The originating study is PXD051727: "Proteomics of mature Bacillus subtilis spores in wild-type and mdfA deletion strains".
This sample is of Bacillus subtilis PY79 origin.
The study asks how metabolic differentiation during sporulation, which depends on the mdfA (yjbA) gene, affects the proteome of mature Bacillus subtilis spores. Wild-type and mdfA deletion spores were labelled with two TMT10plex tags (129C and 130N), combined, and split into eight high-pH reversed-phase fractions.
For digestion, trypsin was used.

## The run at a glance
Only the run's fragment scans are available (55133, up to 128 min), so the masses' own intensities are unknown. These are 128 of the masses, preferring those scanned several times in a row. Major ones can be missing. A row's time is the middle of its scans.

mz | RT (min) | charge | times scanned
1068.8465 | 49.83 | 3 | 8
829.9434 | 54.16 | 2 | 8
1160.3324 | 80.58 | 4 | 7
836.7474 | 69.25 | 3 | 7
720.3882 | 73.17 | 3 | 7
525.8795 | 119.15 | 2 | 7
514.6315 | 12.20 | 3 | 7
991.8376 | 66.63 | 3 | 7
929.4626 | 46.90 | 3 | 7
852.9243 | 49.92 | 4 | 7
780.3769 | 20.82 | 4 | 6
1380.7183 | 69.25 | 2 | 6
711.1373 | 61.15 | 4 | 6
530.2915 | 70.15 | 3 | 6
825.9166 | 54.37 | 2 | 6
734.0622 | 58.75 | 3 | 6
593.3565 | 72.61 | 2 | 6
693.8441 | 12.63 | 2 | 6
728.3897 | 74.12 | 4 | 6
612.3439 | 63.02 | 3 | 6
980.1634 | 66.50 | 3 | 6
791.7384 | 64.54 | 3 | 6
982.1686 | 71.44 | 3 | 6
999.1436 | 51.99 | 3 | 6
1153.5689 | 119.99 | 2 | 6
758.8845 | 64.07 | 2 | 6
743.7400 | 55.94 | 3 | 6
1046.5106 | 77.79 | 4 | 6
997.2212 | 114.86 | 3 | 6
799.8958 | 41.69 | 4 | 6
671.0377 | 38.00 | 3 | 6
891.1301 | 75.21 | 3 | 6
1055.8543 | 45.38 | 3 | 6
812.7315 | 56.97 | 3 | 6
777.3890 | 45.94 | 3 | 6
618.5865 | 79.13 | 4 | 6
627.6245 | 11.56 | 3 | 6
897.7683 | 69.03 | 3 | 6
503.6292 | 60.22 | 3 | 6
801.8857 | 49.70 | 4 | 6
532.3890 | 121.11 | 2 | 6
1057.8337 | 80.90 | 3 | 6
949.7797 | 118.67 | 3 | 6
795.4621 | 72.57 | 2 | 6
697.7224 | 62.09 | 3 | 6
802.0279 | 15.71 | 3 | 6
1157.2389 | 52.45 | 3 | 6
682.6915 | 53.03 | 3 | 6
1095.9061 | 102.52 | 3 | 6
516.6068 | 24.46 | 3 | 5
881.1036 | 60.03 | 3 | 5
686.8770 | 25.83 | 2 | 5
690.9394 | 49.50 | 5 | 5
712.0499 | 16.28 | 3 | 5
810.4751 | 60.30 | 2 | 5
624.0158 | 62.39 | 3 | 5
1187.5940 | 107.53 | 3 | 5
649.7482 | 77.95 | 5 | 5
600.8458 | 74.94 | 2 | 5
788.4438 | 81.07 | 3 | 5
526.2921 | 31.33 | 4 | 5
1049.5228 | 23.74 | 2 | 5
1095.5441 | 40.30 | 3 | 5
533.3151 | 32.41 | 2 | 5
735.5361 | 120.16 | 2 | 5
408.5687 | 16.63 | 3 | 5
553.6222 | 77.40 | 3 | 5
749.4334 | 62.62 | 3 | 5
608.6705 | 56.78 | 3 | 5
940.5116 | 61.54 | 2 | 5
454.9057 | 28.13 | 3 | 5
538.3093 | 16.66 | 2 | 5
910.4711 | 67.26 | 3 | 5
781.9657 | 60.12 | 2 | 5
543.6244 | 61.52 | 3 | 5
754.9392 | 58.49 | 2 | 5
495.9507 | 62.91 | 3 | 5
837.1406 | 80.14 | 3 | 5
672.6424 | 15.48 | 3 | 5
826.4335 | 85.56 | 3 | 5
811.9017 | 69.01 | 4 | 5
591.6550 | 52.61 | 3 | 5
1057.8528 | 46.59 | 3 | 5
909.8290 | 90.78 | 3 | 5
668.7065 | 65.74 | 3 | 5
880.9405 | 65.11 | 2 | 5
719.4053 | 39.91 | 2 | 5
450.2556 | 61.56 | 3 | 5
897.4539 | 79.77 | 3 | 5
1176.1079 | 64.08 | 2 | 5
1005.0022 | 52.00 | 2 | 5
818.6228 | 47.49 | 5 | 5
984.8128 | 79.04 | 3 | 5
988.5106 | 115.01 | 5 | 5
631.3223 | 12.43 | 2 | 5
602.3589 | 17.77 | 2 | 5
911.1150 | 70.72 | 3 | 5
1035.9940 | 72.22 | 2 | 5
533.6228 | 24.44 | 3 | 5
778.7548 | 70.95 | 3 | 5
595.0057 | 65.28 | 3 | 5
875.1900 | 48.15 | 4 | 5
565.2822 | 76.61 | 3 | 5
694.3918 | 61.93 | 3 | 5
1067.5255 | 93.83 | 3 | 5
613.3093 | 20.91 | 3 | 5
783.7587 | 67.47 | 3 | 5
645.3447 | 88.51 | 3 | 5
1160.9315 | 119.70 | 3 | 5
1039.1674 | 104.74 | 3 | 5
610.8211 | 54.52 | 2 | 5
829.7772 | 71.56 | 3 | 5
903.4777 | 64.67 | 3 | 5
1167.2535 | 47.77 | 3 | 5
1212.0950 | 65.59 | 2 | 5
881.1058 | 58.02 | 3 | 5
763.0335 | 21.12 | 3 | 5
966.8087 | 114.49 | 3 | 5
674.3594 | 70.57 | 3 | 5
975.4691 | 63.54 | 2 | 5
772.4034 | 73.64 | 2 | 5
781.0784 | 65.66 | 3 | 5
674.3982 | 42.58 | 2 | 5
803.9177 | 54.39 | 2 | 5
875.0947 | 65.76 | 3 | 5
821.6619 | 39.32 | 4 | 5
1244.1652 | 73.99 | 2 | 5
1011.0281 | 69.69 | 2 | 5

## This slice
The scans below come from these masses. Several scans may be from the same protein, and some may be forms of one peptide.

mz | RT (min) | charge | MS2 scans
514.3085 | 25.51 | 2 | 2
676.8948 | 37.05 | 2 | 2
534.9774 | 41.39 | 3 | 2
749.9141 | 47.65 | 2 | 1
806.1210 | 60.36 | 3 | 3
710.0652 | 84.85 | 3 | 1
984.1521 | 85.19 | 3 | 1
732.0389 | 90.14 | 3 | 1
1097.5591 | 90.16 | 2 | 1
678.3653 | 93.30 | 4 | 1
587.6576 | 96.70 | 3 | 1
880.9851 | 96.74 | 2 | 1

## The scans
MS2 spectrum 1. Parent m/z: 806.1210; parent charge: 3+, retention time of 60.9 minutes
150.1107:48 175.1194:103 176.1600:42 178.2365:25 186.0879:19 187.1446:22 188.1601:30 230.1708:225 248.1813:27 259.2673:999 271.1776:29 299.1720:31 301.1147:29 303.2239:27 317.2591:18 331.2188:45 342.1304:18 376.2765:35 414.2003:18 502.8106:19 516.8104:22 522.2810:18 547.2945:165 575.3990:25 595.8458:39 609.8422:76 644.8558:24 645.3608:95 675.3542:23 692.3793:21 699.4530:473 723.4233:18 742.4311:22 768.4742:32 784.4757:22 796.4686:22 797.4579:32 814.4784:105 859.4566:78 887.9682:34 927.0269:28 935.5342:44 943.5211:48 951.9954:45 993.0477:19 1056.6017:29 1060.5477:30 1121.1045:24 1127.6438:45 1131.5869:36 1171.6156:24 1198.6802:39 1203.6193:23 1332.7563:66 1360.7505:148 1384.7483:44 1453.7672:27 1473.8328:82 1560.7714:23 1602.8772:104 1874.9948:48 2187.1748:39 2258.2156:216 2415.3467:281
Annotated peaks:
175.1194	y1
186.0879	internal GQ
230.1708	cleaved tag
271.1776	y2-NH3
299.1720	internal GQL
301.1147	internal N[+0.9840]GQ
303.2239	a1
331.2188	b1
414.2003	internal N[+0.9840]GQL
516.8104	b5^2
547.2945	b3
609.8422	b7^2
645.3608	b8^2
675.3542	b4
699.4530	y6
797.4579	y7-NH3
814.4784	y7
859.4566	b12^2
887.9682	b13^2
927.0269	y15-NH3^2
935.5342	y15^2
943.5211	y8
951.9954	b14^2
993.0477	y16^2
1056.6017	y9
1127.6438	y10
1198.6802	y11
1332.7563	a9
1360.7505	b9
1384.7483	y13
1473.8328	b10
1602.8772	b11
Assignment: [+229.1629]-TTDQK[+229.1629]GEAAIEN[+0.9840]GQLILR
Match probability: 0.99

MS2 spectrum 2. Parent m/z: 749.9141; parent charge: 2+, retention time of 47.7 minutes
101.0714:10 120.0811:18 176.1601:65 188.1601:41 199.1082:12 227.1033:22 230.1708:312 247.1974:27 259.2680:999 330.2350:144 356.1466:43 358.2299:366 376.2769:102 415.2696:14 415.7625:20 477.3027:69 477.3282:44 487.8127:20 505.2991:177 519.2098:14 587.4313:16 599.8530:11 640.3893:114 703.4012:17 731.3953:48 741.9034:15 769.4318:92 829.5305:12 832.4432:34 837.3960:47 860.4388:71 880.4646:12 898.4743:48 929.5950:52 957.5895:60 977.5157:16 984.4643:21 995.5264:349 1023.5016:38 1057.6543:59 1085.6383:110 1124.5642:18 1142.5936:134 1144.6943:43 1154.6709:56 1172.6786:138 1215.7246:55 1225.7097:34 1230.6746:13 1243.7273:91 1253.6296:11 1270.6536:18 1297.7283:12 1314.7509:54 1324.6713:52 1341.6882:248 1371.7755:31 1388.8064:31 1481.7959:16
Annotated peaks: nothing assigned
Assignment: none found
Seems to contain ions of: [+229.1629]-QFPEEYTK[+229.1629] (2+), giving y1 376.2769, b2 505.2991, y3 640.3893, b4 731.3953, y4 769.4318, b5 860.4388, y5 898.4743, y6 995.5264, b6 1023.5016, y7 1142.5936

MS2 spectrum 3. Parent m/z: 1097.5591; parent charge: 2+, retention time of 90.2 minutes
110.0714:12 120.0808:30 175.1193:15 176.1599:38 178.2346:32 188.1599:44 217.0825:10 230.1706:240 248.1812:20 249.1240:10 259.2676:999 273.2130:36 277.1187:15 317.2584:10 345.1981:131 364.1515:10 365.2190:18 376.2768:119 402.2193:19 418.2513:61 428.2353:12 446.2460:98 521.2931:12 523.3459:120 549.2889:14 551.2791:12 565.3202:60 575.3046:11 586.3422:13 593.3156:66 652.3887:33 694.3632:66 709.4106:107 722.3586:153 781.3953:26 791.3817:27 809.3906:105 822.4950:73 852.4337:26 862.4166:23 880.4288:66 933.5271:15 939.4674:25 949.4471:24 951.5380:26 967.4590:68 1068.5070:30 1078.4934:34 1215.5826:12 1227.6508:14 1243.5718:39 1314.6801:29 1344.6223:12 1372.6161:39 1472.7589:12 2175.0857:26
Annotated peaks:
120.0808	immonium F
217.0825	internal ES
230.1706	cleaved tag
249.1240	internal TF
277.1187	internal FE
345.1981	b1
364.1515	internal FES
376.2768	y1
418.2513	a2
428.2353	b2-H2O
446.2460	b2
523.3459	y2
565.3202	a3
575.3046	b3-H2O
593.3156	b3
652.3887	y3
694.3632	a4
709.4106	y4
722.3586	b4
781.3953	a5
791.3817	b5-H2O
809.3906	b5
822.4950	y5
852.4337	a6
862.4166	b6-H2O
880.4288	b6
933.5271	y6-H2O
939.4674	a7
949.4471	b7-H2O
951.5380	y6
967.4590	b7
1078.4934	b8-H2O
1215.5826	a9
1227.6508	y8
1243.5718	b9
1314.6801	y9
1344.6223	a10
1372.6161	b10
1472.7589	y11
Assignment: [+229.1629]-DTFESASEFELGEFK[+229.1629]
Match probability: 0.90

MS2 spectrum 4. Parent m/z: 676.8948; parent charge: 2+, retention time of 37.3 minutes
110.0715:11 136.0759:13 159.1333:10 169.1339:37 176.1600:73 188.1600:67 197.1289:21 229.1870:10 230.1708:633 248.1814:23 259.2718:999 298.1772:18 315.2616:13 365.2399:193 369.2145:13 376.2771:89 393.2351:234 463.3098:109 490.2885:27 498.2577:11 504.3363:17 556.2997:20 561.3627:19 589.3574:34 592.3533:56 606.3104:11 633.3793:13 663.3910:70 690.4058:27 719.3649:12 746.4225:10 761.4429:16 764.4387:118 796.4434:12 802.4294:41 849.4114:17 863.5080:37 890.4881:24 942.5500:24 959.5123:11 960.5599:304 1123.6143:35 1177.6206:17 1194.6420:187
Annotated peaks:
136.0759	immonium Y
230.1708	cleaved tag
298.1772	internal PVT
365.2399	a1
369.2145	internal PVTA
376.2771	y1
393.2351	b1
463.3098	y2
490.2885	b2
498.2577	internal PVTAE
561.3627	a3
589.3574	b3
592.3533	y3
663.3910	y4
690.4058	b4
746.4225	y5-H2O
761.4429	b5
764.4387	y5
863.5080	y6
890.4881	b6
942.5500	y7-H2O
959.5123	b7-H2O
960.5599	y7
Assignment: [+229.1629]-YPVTAESK[+229.1629]
Match probability: 0.99

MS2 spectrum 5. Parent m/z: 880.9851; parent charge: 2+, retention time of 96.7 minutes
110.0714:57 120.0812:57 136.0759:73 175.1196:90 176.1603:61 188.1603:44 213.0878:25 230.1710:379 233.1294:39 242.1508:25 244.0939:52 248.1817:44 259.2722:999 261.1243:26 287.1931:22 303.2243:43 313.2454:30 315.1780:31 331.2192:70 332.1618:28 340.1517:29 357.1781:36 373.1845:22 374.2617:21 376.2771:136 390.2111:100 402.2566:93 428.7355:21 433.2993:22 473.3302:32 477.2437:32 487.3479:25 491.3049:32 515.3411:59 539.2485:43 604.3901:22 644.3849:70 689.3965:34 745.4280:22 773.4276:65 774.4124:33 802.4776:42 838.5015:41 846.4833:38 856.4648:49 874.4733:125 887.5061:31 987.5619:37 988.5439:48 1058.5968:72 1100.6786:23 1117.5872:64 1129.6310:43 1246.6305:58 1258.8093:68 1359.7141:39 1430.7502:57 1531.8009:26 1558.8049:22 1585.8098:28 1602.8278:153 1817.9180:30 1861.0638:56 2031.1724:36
Annotated peaks:
175.1196	y1
230.1710	cleaved tag
244.0939	internal EGG
303.2243	a1
315.1780	y3-H2O
331.2192	b1
357.1781	internal LEGG
373.1845	y4-NH3
374.2617	a2
390.2111	y4
402.2566	b2
487.3479	a3
515.3411	b3
644.3849	b4
745.4280	a5
773.4276	b5
774.4124	y8
846.4833	a6
856.4648	b6-H2O
874.4733	b6
887.5061	y9
987.5619	b7
988.5439	y10
1058.5968	b8
1117.5872	y11
1129.6310	b9
1246.6305	y12
1359.7141	y13
1430.7502	y14
Assignment: [+229.1629]-TALEETIAALEGGTR
Match probability: 0.99

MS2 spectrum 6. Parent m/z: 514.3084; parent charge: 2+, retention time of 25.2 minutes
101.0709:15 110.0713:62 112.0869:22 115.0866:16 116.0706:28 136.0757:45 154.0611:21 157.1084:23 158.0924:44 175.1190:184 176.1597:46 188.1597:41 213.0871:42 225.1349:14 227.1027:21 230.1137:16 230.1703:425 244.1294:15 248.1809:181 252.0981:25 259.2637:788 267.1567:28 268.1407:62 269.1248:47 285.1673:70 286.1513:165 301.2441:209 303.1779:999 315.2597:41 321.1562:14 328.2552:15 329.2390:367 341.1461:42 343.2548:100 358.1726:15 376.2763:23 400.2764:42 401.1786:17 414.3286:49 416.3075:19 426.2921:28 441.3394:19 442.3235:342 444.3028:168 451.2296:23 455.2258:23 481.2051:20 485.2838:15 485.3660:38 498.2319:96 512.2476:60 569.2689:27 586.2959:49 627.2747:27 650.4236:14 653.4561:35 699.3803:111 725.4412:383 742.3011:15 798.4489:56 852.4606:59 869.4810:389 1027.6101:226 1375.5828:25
Annotated peaks:
101.0709	immonium Q
112.0869	immonium R-NH3
157.1084	y1-H2O
158.0924	y1-NH3
175.1190	y1
213.0871	internal PD
230.1703	cleaved tag
285.1673	y2-H2O
286.1513	y2-NH3
301.2441	a1
303.1779	y2
329.2390	b1
341.1461	internal PDQ
401.1786	y3-NH3
414.3286	a2
442.3235	b2
485.3660	a3
498.2319	y4-NH3
569.2689	y5-NH3
586.2959	y5
699.3803	y6
725.4412	b5
1027.6101	precursor
Assignment: [+229.1629]-VIAPDQR
Match probability: 0.98

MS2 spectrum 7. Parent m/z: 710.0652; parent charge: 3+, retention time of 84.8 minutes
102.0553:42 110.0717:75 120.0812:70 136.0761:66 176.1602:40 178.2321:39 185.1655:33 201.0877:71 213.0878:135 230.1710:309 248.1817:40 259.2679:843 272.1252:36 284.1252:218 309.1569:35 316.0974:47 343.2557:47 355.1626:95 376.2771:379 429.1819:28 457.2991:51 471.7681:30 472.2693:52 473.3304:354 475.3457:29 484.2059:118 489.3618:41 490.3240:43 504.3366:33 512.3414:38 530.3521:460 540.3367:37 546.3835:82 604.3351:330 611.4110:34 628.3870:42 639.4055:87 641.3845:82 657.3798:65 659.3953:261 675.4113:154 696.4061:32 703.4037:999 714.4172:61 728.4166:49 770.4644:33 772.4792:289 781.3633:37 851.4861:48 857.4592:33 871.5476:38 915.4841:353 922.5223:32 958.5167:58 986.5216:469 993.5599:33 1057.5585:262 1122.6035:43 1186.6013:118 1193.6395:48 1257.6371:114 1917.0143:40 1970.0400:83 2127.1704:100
Annotated peaks:
102.0553	immonium E
201.0877	internal AE
213.0878	internal PD
230.1710	cleaved tag
272.1252	internal AAE
284.1252	internal PDA
343.2557	b1
355.1626	internal PDAA
376.2771	y1
457.2991	b2
473.3304	y2
484.2059	internal PDAAE
512.3414	y3-H2O
530.3521	y3
540.3367	b3-CH4SO
604.3351	b3
639.4055	b4-CH4SO
641.3845	y4-H2O
659.3953	y4
675.4113	a4
703.4037	b4
772.4792	y5
851.4861	b6-CH4SO
871.5476	y6
915.4841	b6
922.5223	b7-CH4SO
986.5216	b7
993.5599	b8-CH4SO
1057.5585	b8
1122.6035	b9-CH4SO
1186.6013	b9
1193.6395	b10-CH4SO
1257.6371	b10
Assignment: [+229.1629]-LNM[+15.9949]VPDAAEAVIEGPK[+229.1629]
Match probability: 0.99

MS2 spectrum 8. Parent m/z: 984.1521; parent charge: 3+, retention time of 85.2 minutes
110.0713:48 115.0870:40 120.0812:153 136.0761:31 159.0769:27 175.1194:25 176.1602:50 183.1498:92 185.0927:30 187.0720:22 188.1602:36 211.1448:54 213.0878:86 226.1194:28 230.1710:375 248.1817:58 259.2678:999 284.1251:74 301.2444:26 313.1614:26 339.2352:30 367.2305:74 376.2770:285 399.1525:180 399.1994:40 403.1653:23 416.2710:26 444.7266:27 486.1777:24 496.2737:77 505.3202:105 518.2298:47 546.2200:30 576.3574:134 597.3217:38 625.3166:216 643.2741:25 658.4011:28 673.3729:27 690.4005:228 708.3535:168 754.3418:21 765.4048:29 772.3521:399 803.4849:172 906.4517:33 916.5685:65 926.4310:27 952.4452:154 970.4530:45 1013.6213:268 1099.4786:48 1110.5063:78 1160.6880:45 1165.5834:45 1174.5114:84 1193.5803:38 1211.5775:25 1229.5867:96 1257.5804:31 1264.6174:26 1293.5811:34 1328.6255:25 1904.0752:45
Annotated peaks:
110.0713	immonium H
120.0812	immonium F
159.0769	internal DA-CO
183.1498	internal PI-CO
185.0927	internal PD-CO
187.0720	internal DA
211.1448	internal PI
213.0878	internal PD
230.1710	cleaved tag
284.1251	internal APD
313.1614	b3^2
339.2352	a1
367.2305	b1
376.2770	y1
399.1525	internal PDAD
403.1653	internal PTM[+15.9949]G
496.2737	b2
505.3202	y2
546.2200	internal PDADF
576.3574	y3
597.3217	a3
625.3166	b3
643.2741	internal PDADFP
673.3729	y4-NH3
690.4005	y4
708.3535	b4-CH4SO
754.3418	b4-H2O
772.3521	b4
803.4849	y5
906.4517	b6-CH4SO
916.5685	y6
952.4452	b6-H2O
970.4530	b6
1013.6213	y7
1099.4786	b7-H2O
1110.5063	b8-CH4SO
1160.6880	y8
1174.5114	b8
1257.5804	b9-CH4SO
1328.6255	b10-CH4SO
Assignment: [+229.1629]-HEEM[+15.9949]PTM[+15.9949]GFAPDADFPIINAEK[+229.1629]
Match probability: 0.99

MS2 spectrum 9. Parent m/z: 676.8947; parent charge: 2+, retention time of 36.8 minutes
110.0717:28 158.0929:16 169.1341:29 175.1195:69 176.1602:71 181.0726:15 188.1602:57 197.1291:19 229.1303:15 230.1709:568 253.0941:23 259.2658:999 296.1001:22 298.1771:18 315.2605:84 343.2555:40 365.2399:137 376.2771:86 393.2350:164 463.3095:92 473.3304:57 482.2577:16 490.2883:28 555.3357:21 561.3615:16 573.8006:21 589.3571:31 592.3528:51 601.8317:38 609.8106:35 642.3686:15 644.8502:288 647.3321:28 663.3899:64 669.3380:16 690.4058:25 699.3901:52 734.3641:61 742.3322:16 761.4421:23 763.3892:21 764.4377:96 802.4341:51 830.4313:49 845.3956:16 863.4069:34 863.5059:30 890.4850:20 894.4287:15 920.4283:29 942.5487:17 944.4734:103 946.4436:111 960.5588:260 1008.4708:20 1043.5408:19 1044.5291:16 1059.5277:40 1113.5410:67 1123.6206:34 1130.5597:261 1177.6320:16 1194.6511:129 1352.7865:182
Same precursor as scan 4. Recurring here: scan 4's b6, y1, y2, y3, y4, y5, y6 and y7.
Annotated peaks:
230.1709	cleaved tag
298.1771	internal PVT
365.2399	a1
376.2771	y1
393.2350	b1
463.3095	y2
490.2883	b2
561.3615	a3
589.3571	b3
592.3528	y3
663.3899	y4
690.4058	b4
761.4421	b5
764.4377	y5
863.5059	y6
890.4850	b6
942.5487	y7-H2O
960.5588	y7
1352.7865	precursor
Assignment: [+229.1629]-YPVTAESK[+229.1629]
Match probability: 0.99
Another precursor seems to contribute: [+229.1629]-LM[+15.9949]ESGMNVAR (2+), giving y1 175.1195, y6 647.3321, y7 734.3641, b5 763.3892, y8 863.4069, b6 894.4287, b7 1008.4708

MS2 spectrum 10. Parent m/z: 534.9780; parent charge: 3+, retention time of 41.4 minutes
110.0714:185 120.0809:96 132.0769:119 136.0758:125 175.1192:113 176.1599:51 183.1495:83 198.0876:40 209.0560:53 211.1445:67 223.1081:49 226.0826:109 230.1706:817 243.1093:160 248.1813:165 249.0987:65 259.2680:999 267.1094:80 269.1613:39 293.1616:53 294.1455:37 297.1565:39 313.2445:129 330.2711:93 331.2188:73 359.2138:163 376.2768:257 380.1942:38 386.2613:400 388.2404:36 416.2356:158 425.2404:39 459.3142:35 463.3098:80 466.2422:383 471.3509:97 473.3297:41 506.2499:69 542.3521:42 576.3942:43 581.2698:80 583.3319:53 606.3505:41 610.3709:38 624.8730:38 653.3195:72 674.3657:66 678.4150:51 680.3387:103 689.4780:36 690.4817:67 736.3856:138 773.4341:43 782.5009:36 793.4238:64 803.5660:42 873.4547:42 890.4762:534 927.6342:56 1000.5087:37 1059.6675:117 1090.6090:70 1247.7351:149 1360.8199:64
Annotated peaks:
136.0758	immonium Y
175.1192	y1
226.0826	b2-NH3
230.1706	cleaved tag
243.1093	b2
425.2404	internal PLVD
466.2422	y4
581.2698	y5
680.3387	y6
793.4238	y7
873.4547	y8-NH3
890.4762	y8
1247.7351	y9
1360.8199	y10
Assignment: NQIK[+229.1629]PLVDAGYR
Match probability: 0.99

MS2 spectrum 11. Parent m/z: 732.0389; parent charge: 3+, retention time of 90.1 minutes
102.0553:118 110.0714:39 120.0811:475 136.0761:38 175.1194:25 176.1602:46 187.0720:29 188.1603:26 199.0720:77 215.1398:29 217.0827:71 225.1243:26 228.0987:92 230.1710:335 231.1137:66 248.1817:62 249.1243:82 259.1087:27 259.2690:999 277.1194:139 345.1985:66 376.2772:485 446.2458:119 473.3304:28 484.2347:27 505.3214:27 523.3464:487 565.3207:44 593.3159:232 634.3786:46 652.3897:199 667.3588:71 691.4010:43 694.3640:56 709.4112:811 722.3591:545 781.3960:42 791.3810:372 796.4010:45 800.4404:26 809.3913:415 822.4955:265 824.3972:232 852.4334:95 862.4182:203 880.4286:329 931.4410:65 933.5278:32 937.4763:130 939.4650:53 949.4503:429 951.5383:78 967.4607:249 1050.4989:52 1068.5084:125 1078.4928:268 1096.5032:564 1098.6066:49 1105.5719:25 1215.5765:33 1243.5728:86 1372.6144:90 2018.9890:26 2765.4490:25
The same neutral mass as scan 3, in a different charge state and at about the same time. The peaks in common include scan 3's b9, b10, y1, y2, y3, y4, y5 and y6.
Annotated peaks:
102.0553	immonium E
120.0811	immonium F
187.0720	internal GE
199.0720	internal ES-H2O
217.0827	internal ES
230.1710	cleaved tag
231.1137	internal TF-H2O
249.1243	internal TF
259.1087	internal FE-H2O
277.1194	internal FE
345.1985	b1
376.2772	y1
446.2458	b2
523.3464	y2
565.3207	a3
593.3159	b3
634.3786	y3-H2O
652.3897	y3
691.4010	y4-H2O
694.3640	a4
709.4112	y4
722.3591	b4
781.3960	a5
791.3810	b5-H2O
809.3913	b5
822.4955	y5
852.4334	a6
862.4182	b6-H2O
880.4286	b6
933.5278	y6-H2O
939.4650	a7
949.4503	b7-H2O
951.5383	y6
967.4607	b7
1068.5084	a8
1078.4928	b8-H2O
1096.5032	b8
1098.6066	y7
1215.5765	a9
1243.5728	b9
1372.6144	b10
Assignment: [+229.1629]-DTFESASEFELGEFK[+229.1629]
Match probability: 0.99

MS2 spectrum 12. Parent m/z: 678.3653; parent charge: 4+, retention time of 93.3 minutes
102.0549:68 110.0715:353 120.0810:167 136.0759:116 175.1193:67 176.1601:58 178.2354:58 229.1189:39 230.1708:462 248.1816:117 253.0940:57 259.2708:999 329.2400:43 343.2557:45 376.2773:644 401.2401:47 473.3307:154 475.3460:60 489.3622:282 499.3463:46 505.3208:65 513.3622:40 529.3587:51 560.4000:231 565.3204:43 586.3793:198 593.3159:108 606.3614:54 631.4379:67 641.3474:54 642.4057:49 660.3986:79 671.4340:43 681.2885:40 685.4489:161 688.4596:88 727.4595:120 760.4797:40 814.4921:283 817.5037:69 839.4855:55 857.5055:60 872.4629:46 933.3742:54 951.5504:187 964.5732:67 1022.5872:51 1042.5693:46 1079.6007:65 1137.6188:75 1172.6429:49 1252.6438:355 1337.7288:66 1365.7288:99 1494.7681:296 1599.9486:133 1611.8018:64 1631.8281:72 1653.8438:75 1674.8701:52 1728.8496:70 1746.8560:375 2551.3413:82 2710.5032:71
Annotated peaks:
102.0549	immonium E
110.0715	immonium H
120.0810	immonium F
229.1189	internal VE
230.1708	cleaved tag
253.0940	internal HD
343.2557	b1
376.2773	y1
489.3622	y2
529.3587	b3
560.4000	y3
586.3793	b4
671.4340	y4-NH3
685.4489	b5
688.4596	y4
814.4921	b6
817.5037	y5
951.5504	b7
964.5732	y6
1022.5872	b8
1079.6007	y7
1137.6188	b9
1252.6438	b10
1337.7288	a11
1365.7288	b11
1494.7681	b12
1631.8281	b13
1728.8496	b14-H2O
1746.8560	b14
Assignment: [+229.1629]-LSVGVEHADDLEHDFEQALK[+229.1629]
Match probability: 0.90

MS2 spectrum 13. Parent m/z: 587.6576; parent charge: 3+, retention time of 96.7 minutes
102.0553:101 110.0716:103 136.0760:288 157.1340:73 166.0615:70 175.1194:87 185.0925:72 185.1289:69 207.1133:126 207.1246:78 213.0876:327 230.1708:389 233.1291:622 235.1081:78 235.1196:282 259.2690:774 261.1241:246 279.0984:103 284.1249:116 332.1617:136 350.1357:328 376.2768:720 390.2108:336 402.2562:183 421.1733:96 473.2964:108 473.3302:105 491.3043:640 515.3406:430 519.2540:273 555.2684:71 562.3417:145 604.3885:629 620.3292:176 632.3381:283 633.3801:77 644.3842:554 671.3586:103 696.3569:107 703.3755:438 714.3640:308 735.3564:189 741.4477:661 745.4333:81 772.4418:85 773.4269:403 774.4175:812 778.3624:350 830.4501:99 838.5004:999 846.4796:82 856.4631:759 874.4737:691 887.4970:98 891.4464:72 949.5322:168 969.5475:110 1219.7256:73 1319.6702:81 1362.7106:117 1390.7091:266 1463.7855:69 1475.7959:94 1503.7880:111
The same neutral mass as scan 5, at another charge and at about the same time. Shared peaks include that scan's b3, b4, b5, b6, y1, y4, y8 and y9.
Annotated peaks:
102.0553	immonium E
175.1194	y1
230.1708	cleaved tag
390.2108	y4
402.2562	b2
515.3406	b3
519.2540	y5
632.3381	y6
644.3842	b4
671.3586	y13-H2O^2
703.3755	y7
745.4333	a5
773.4269	b5
774.4175	y8
846.4796	a6
856.4631	b6-H2O
874.4737	b6
887.4970	y9
969.5475	b7-H2O
Assignment: [+229.1629]-TALEETIAALEGGTR
Match probability: 0.99

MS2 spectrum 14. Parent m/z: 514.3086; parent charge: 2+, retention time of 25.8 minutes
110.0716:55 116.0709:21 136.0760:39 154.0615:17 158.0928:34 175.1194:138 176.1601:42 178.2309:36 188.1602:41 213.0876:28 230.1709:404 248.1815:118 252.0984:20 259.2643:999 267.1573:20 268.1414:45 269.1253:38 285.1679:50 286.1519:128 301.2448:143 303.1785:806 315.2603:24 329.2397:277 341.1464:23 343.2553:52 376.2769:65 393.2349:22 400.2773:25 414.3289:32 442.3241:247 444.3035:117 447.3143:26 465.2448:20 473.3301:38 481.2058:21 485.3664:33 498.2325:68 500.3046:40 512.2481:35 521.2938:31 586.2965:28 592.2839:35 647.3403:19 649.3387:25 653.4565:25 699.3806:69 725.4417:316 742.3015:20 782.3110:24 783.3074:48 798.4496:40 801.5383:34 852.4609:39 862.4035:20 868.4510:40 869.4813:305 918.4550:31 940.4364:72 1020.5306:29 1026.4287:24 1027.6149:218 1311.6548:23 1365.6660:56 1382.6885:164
Same precursor as scan 6. Shared peaks include that scan's b1, b2, b5, y1, y2, y5 and y6.
Annotated peaks:
158.0928	y1-NH3
175.1194	y1
230.1709	cleaved tag
285.1679	y2-H2O
286.1519	y2-NH3
301.2448	a1
303.1785	y2
329.2397	b1
341.1464	internal PDQ
414.3289	a2
442.3241	b2
485.3664	a3
498.2325	y4-NH3
586.2965	y5
699.3806	y6
725.4417	b5
1027.6149	precursor
Assignment: [+229.1629]-VIAPDQR
Match probability: 0.98

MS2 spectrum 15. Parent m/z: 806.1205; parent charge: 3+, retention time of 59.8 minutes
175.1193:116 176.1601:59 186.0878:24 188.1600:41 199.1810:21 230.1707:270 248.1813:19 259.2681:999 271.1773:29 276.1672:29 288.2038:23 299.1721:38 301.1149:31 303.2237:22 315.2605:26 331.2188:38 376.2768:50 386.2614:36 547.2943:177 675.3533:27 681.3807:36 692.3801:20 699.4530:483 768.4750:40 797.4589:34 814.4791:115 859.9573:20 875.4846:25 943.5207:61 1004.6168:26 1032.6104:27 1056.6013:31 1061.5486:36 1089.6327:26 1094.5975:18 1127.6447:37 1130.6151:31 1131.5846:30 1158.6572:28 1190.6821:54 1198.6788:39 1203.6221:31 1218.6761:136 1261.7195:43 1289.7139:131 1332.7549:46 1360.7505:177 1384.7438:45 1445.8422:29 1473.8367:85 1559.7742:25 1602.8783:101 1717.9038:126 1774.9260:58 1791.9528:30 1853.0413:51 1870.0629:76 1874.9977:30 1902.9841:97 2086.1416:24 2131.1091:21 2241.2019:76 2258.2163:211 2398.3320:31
The same precursor as scan 1. The peaks in common include that scan's y1, y6, y7, y8, y9, y10, y11 and y13.
Annotated peaks:
175.1193	y1
186.0878	internal GQ
230.1707	cleaved tag
271.1773	y2-NH3
288.2038	y2
299.1721	internal GQL
301.1149	internal N[+0.9840]GQ
303.2237	a1
331.2188	b1
547.2943	b3
675.3533	b4
699.4530	y6
797.4589	y7-NH3
814.4791	y7
943.5207	y8
1004.6168	a5
1032.6104	b5
1056.6013	y9
1089.6327	b6
1127.6447	y10
1190.6821	a7
1198.6788	y11
1218.6761	b7
1261.7195	a8
1289.7139	b8
1332.7549	a9
1360.7505	b9
1384.7438	y13
1445.8422	a10
1473.8367	b10
1602.8783	b11
1717.9038	b12
1774.9260	b13
1853.0413	y15-NH3
1870.0629	y15
1874.9977	a14
1902.9841	b14
2086.1416	y17
Assignment: [+229.1629]-TTDQK[+229.1629]GEAAIEN[+0.9840]GQLILR
Match probability: 0.99

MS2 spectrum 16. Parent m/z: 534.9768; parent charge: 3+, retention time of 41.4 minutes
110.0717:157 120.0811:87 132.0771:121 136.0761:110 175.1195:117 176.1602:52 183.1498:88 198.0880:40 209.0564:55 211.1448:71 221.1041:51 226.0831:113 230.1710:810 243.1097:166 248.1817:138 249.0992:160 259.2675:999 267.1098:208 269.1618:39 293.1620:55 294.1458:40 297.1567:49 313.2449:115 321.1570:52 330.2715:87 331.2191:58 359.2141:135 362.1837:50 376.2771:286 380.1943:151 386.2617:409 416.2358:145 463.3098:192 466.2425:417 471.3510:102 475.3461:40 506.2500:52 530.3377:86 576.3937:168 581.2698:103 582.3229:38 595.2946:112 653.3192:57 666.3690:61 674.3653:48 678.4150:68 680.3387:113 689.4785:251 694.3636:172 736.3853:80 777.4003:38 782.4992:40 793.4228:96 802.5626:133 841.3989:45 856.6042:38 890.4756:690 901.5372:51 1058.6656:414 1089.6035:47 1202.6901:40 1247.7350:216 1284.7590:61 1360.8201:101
The same precursor as scan 10 and at about the same time. Shared peaks include that scan's y1, y4, y5, y6, y7, y8, y9 and y10.
Annotated peaks:
136.0761	immonium Y
175.1195	y1
226.0831	b2-NH3
230.1710	cleaved tag
243.1097	b2
321.1570	y2-NH3
466.2425	y4
581.2698	y5
680.3387	y6
793.4228	y7
890.4756	y8
1247.7350	y9
1360.8201	y10
Assignment: NQIK[+229.1629]PLVDAGYR
Match probability: 0.99

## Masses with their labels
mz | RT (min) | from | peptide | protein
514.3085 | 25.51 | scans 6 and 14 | [+229.1629]-VIAPDQR | yfhM
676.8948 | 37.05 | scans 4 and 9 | [+229.1629]-YPVTAESK[+229.1629] | ytjP
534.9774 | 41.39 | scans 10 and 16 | NQIK[+229.1629]PLVDAGYR | yfhM
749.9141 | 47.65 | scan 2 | unassigned | -
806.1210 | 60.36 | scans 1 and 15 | [+229.1629]-TTDQK[+229.1629]GEAAIEN[+0.9840]GQLILR | ytjP
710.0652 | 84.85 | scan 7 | [+229.1629]-LNM[+15.9949]VPDAAEAVIEGPK[+229.1629] | ytjP
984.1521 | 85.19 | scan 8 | [+229.1629]-HEEM[+15.9949]PTM[+15.9949]GFAPDADFPIINAEK[+229.1629] | ytjP
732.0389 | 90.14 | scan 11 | [+229.1629]-DTFESASEFELGEFK[+229.1629] | ytjP
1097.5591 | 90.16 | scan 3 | [+229.1629]-DTFESASEFELGEFK[+229.1629] | ytjP
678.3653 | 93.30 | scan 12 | [+229.1629]-LSVGVEHADDLEHDFEQALK[+229.1629] | metC
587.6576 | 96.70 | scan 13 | [+229.1629]-TALEETIAALEGGTR | metC
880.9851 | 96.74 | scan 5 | [+229.1629]-TALEETIAALEGGTR | metC

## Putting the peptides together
- Scans 1, 3, 4, 7, 8, 9, 11 and 15: 5 peptides of Putative dipeptidase YtjP (ytjP, O34944). These scans cover residues 163-184, 215-230, 244-261, 350-357 and 361-375 of its 463 residues.
- Scans 5, 12 and 13: 2 peptides of Cystathionine beta-lyase MetC (metC, O31632). These scans cover residues 58-72 and 363-382 of its 390 residues.
- Scans 6, 10, 14 and 16: 2 peptides of AB hydrolase superfamily protein YfhM (yfhM, O31581). These scans cover residues 44-62 of its 286 residues.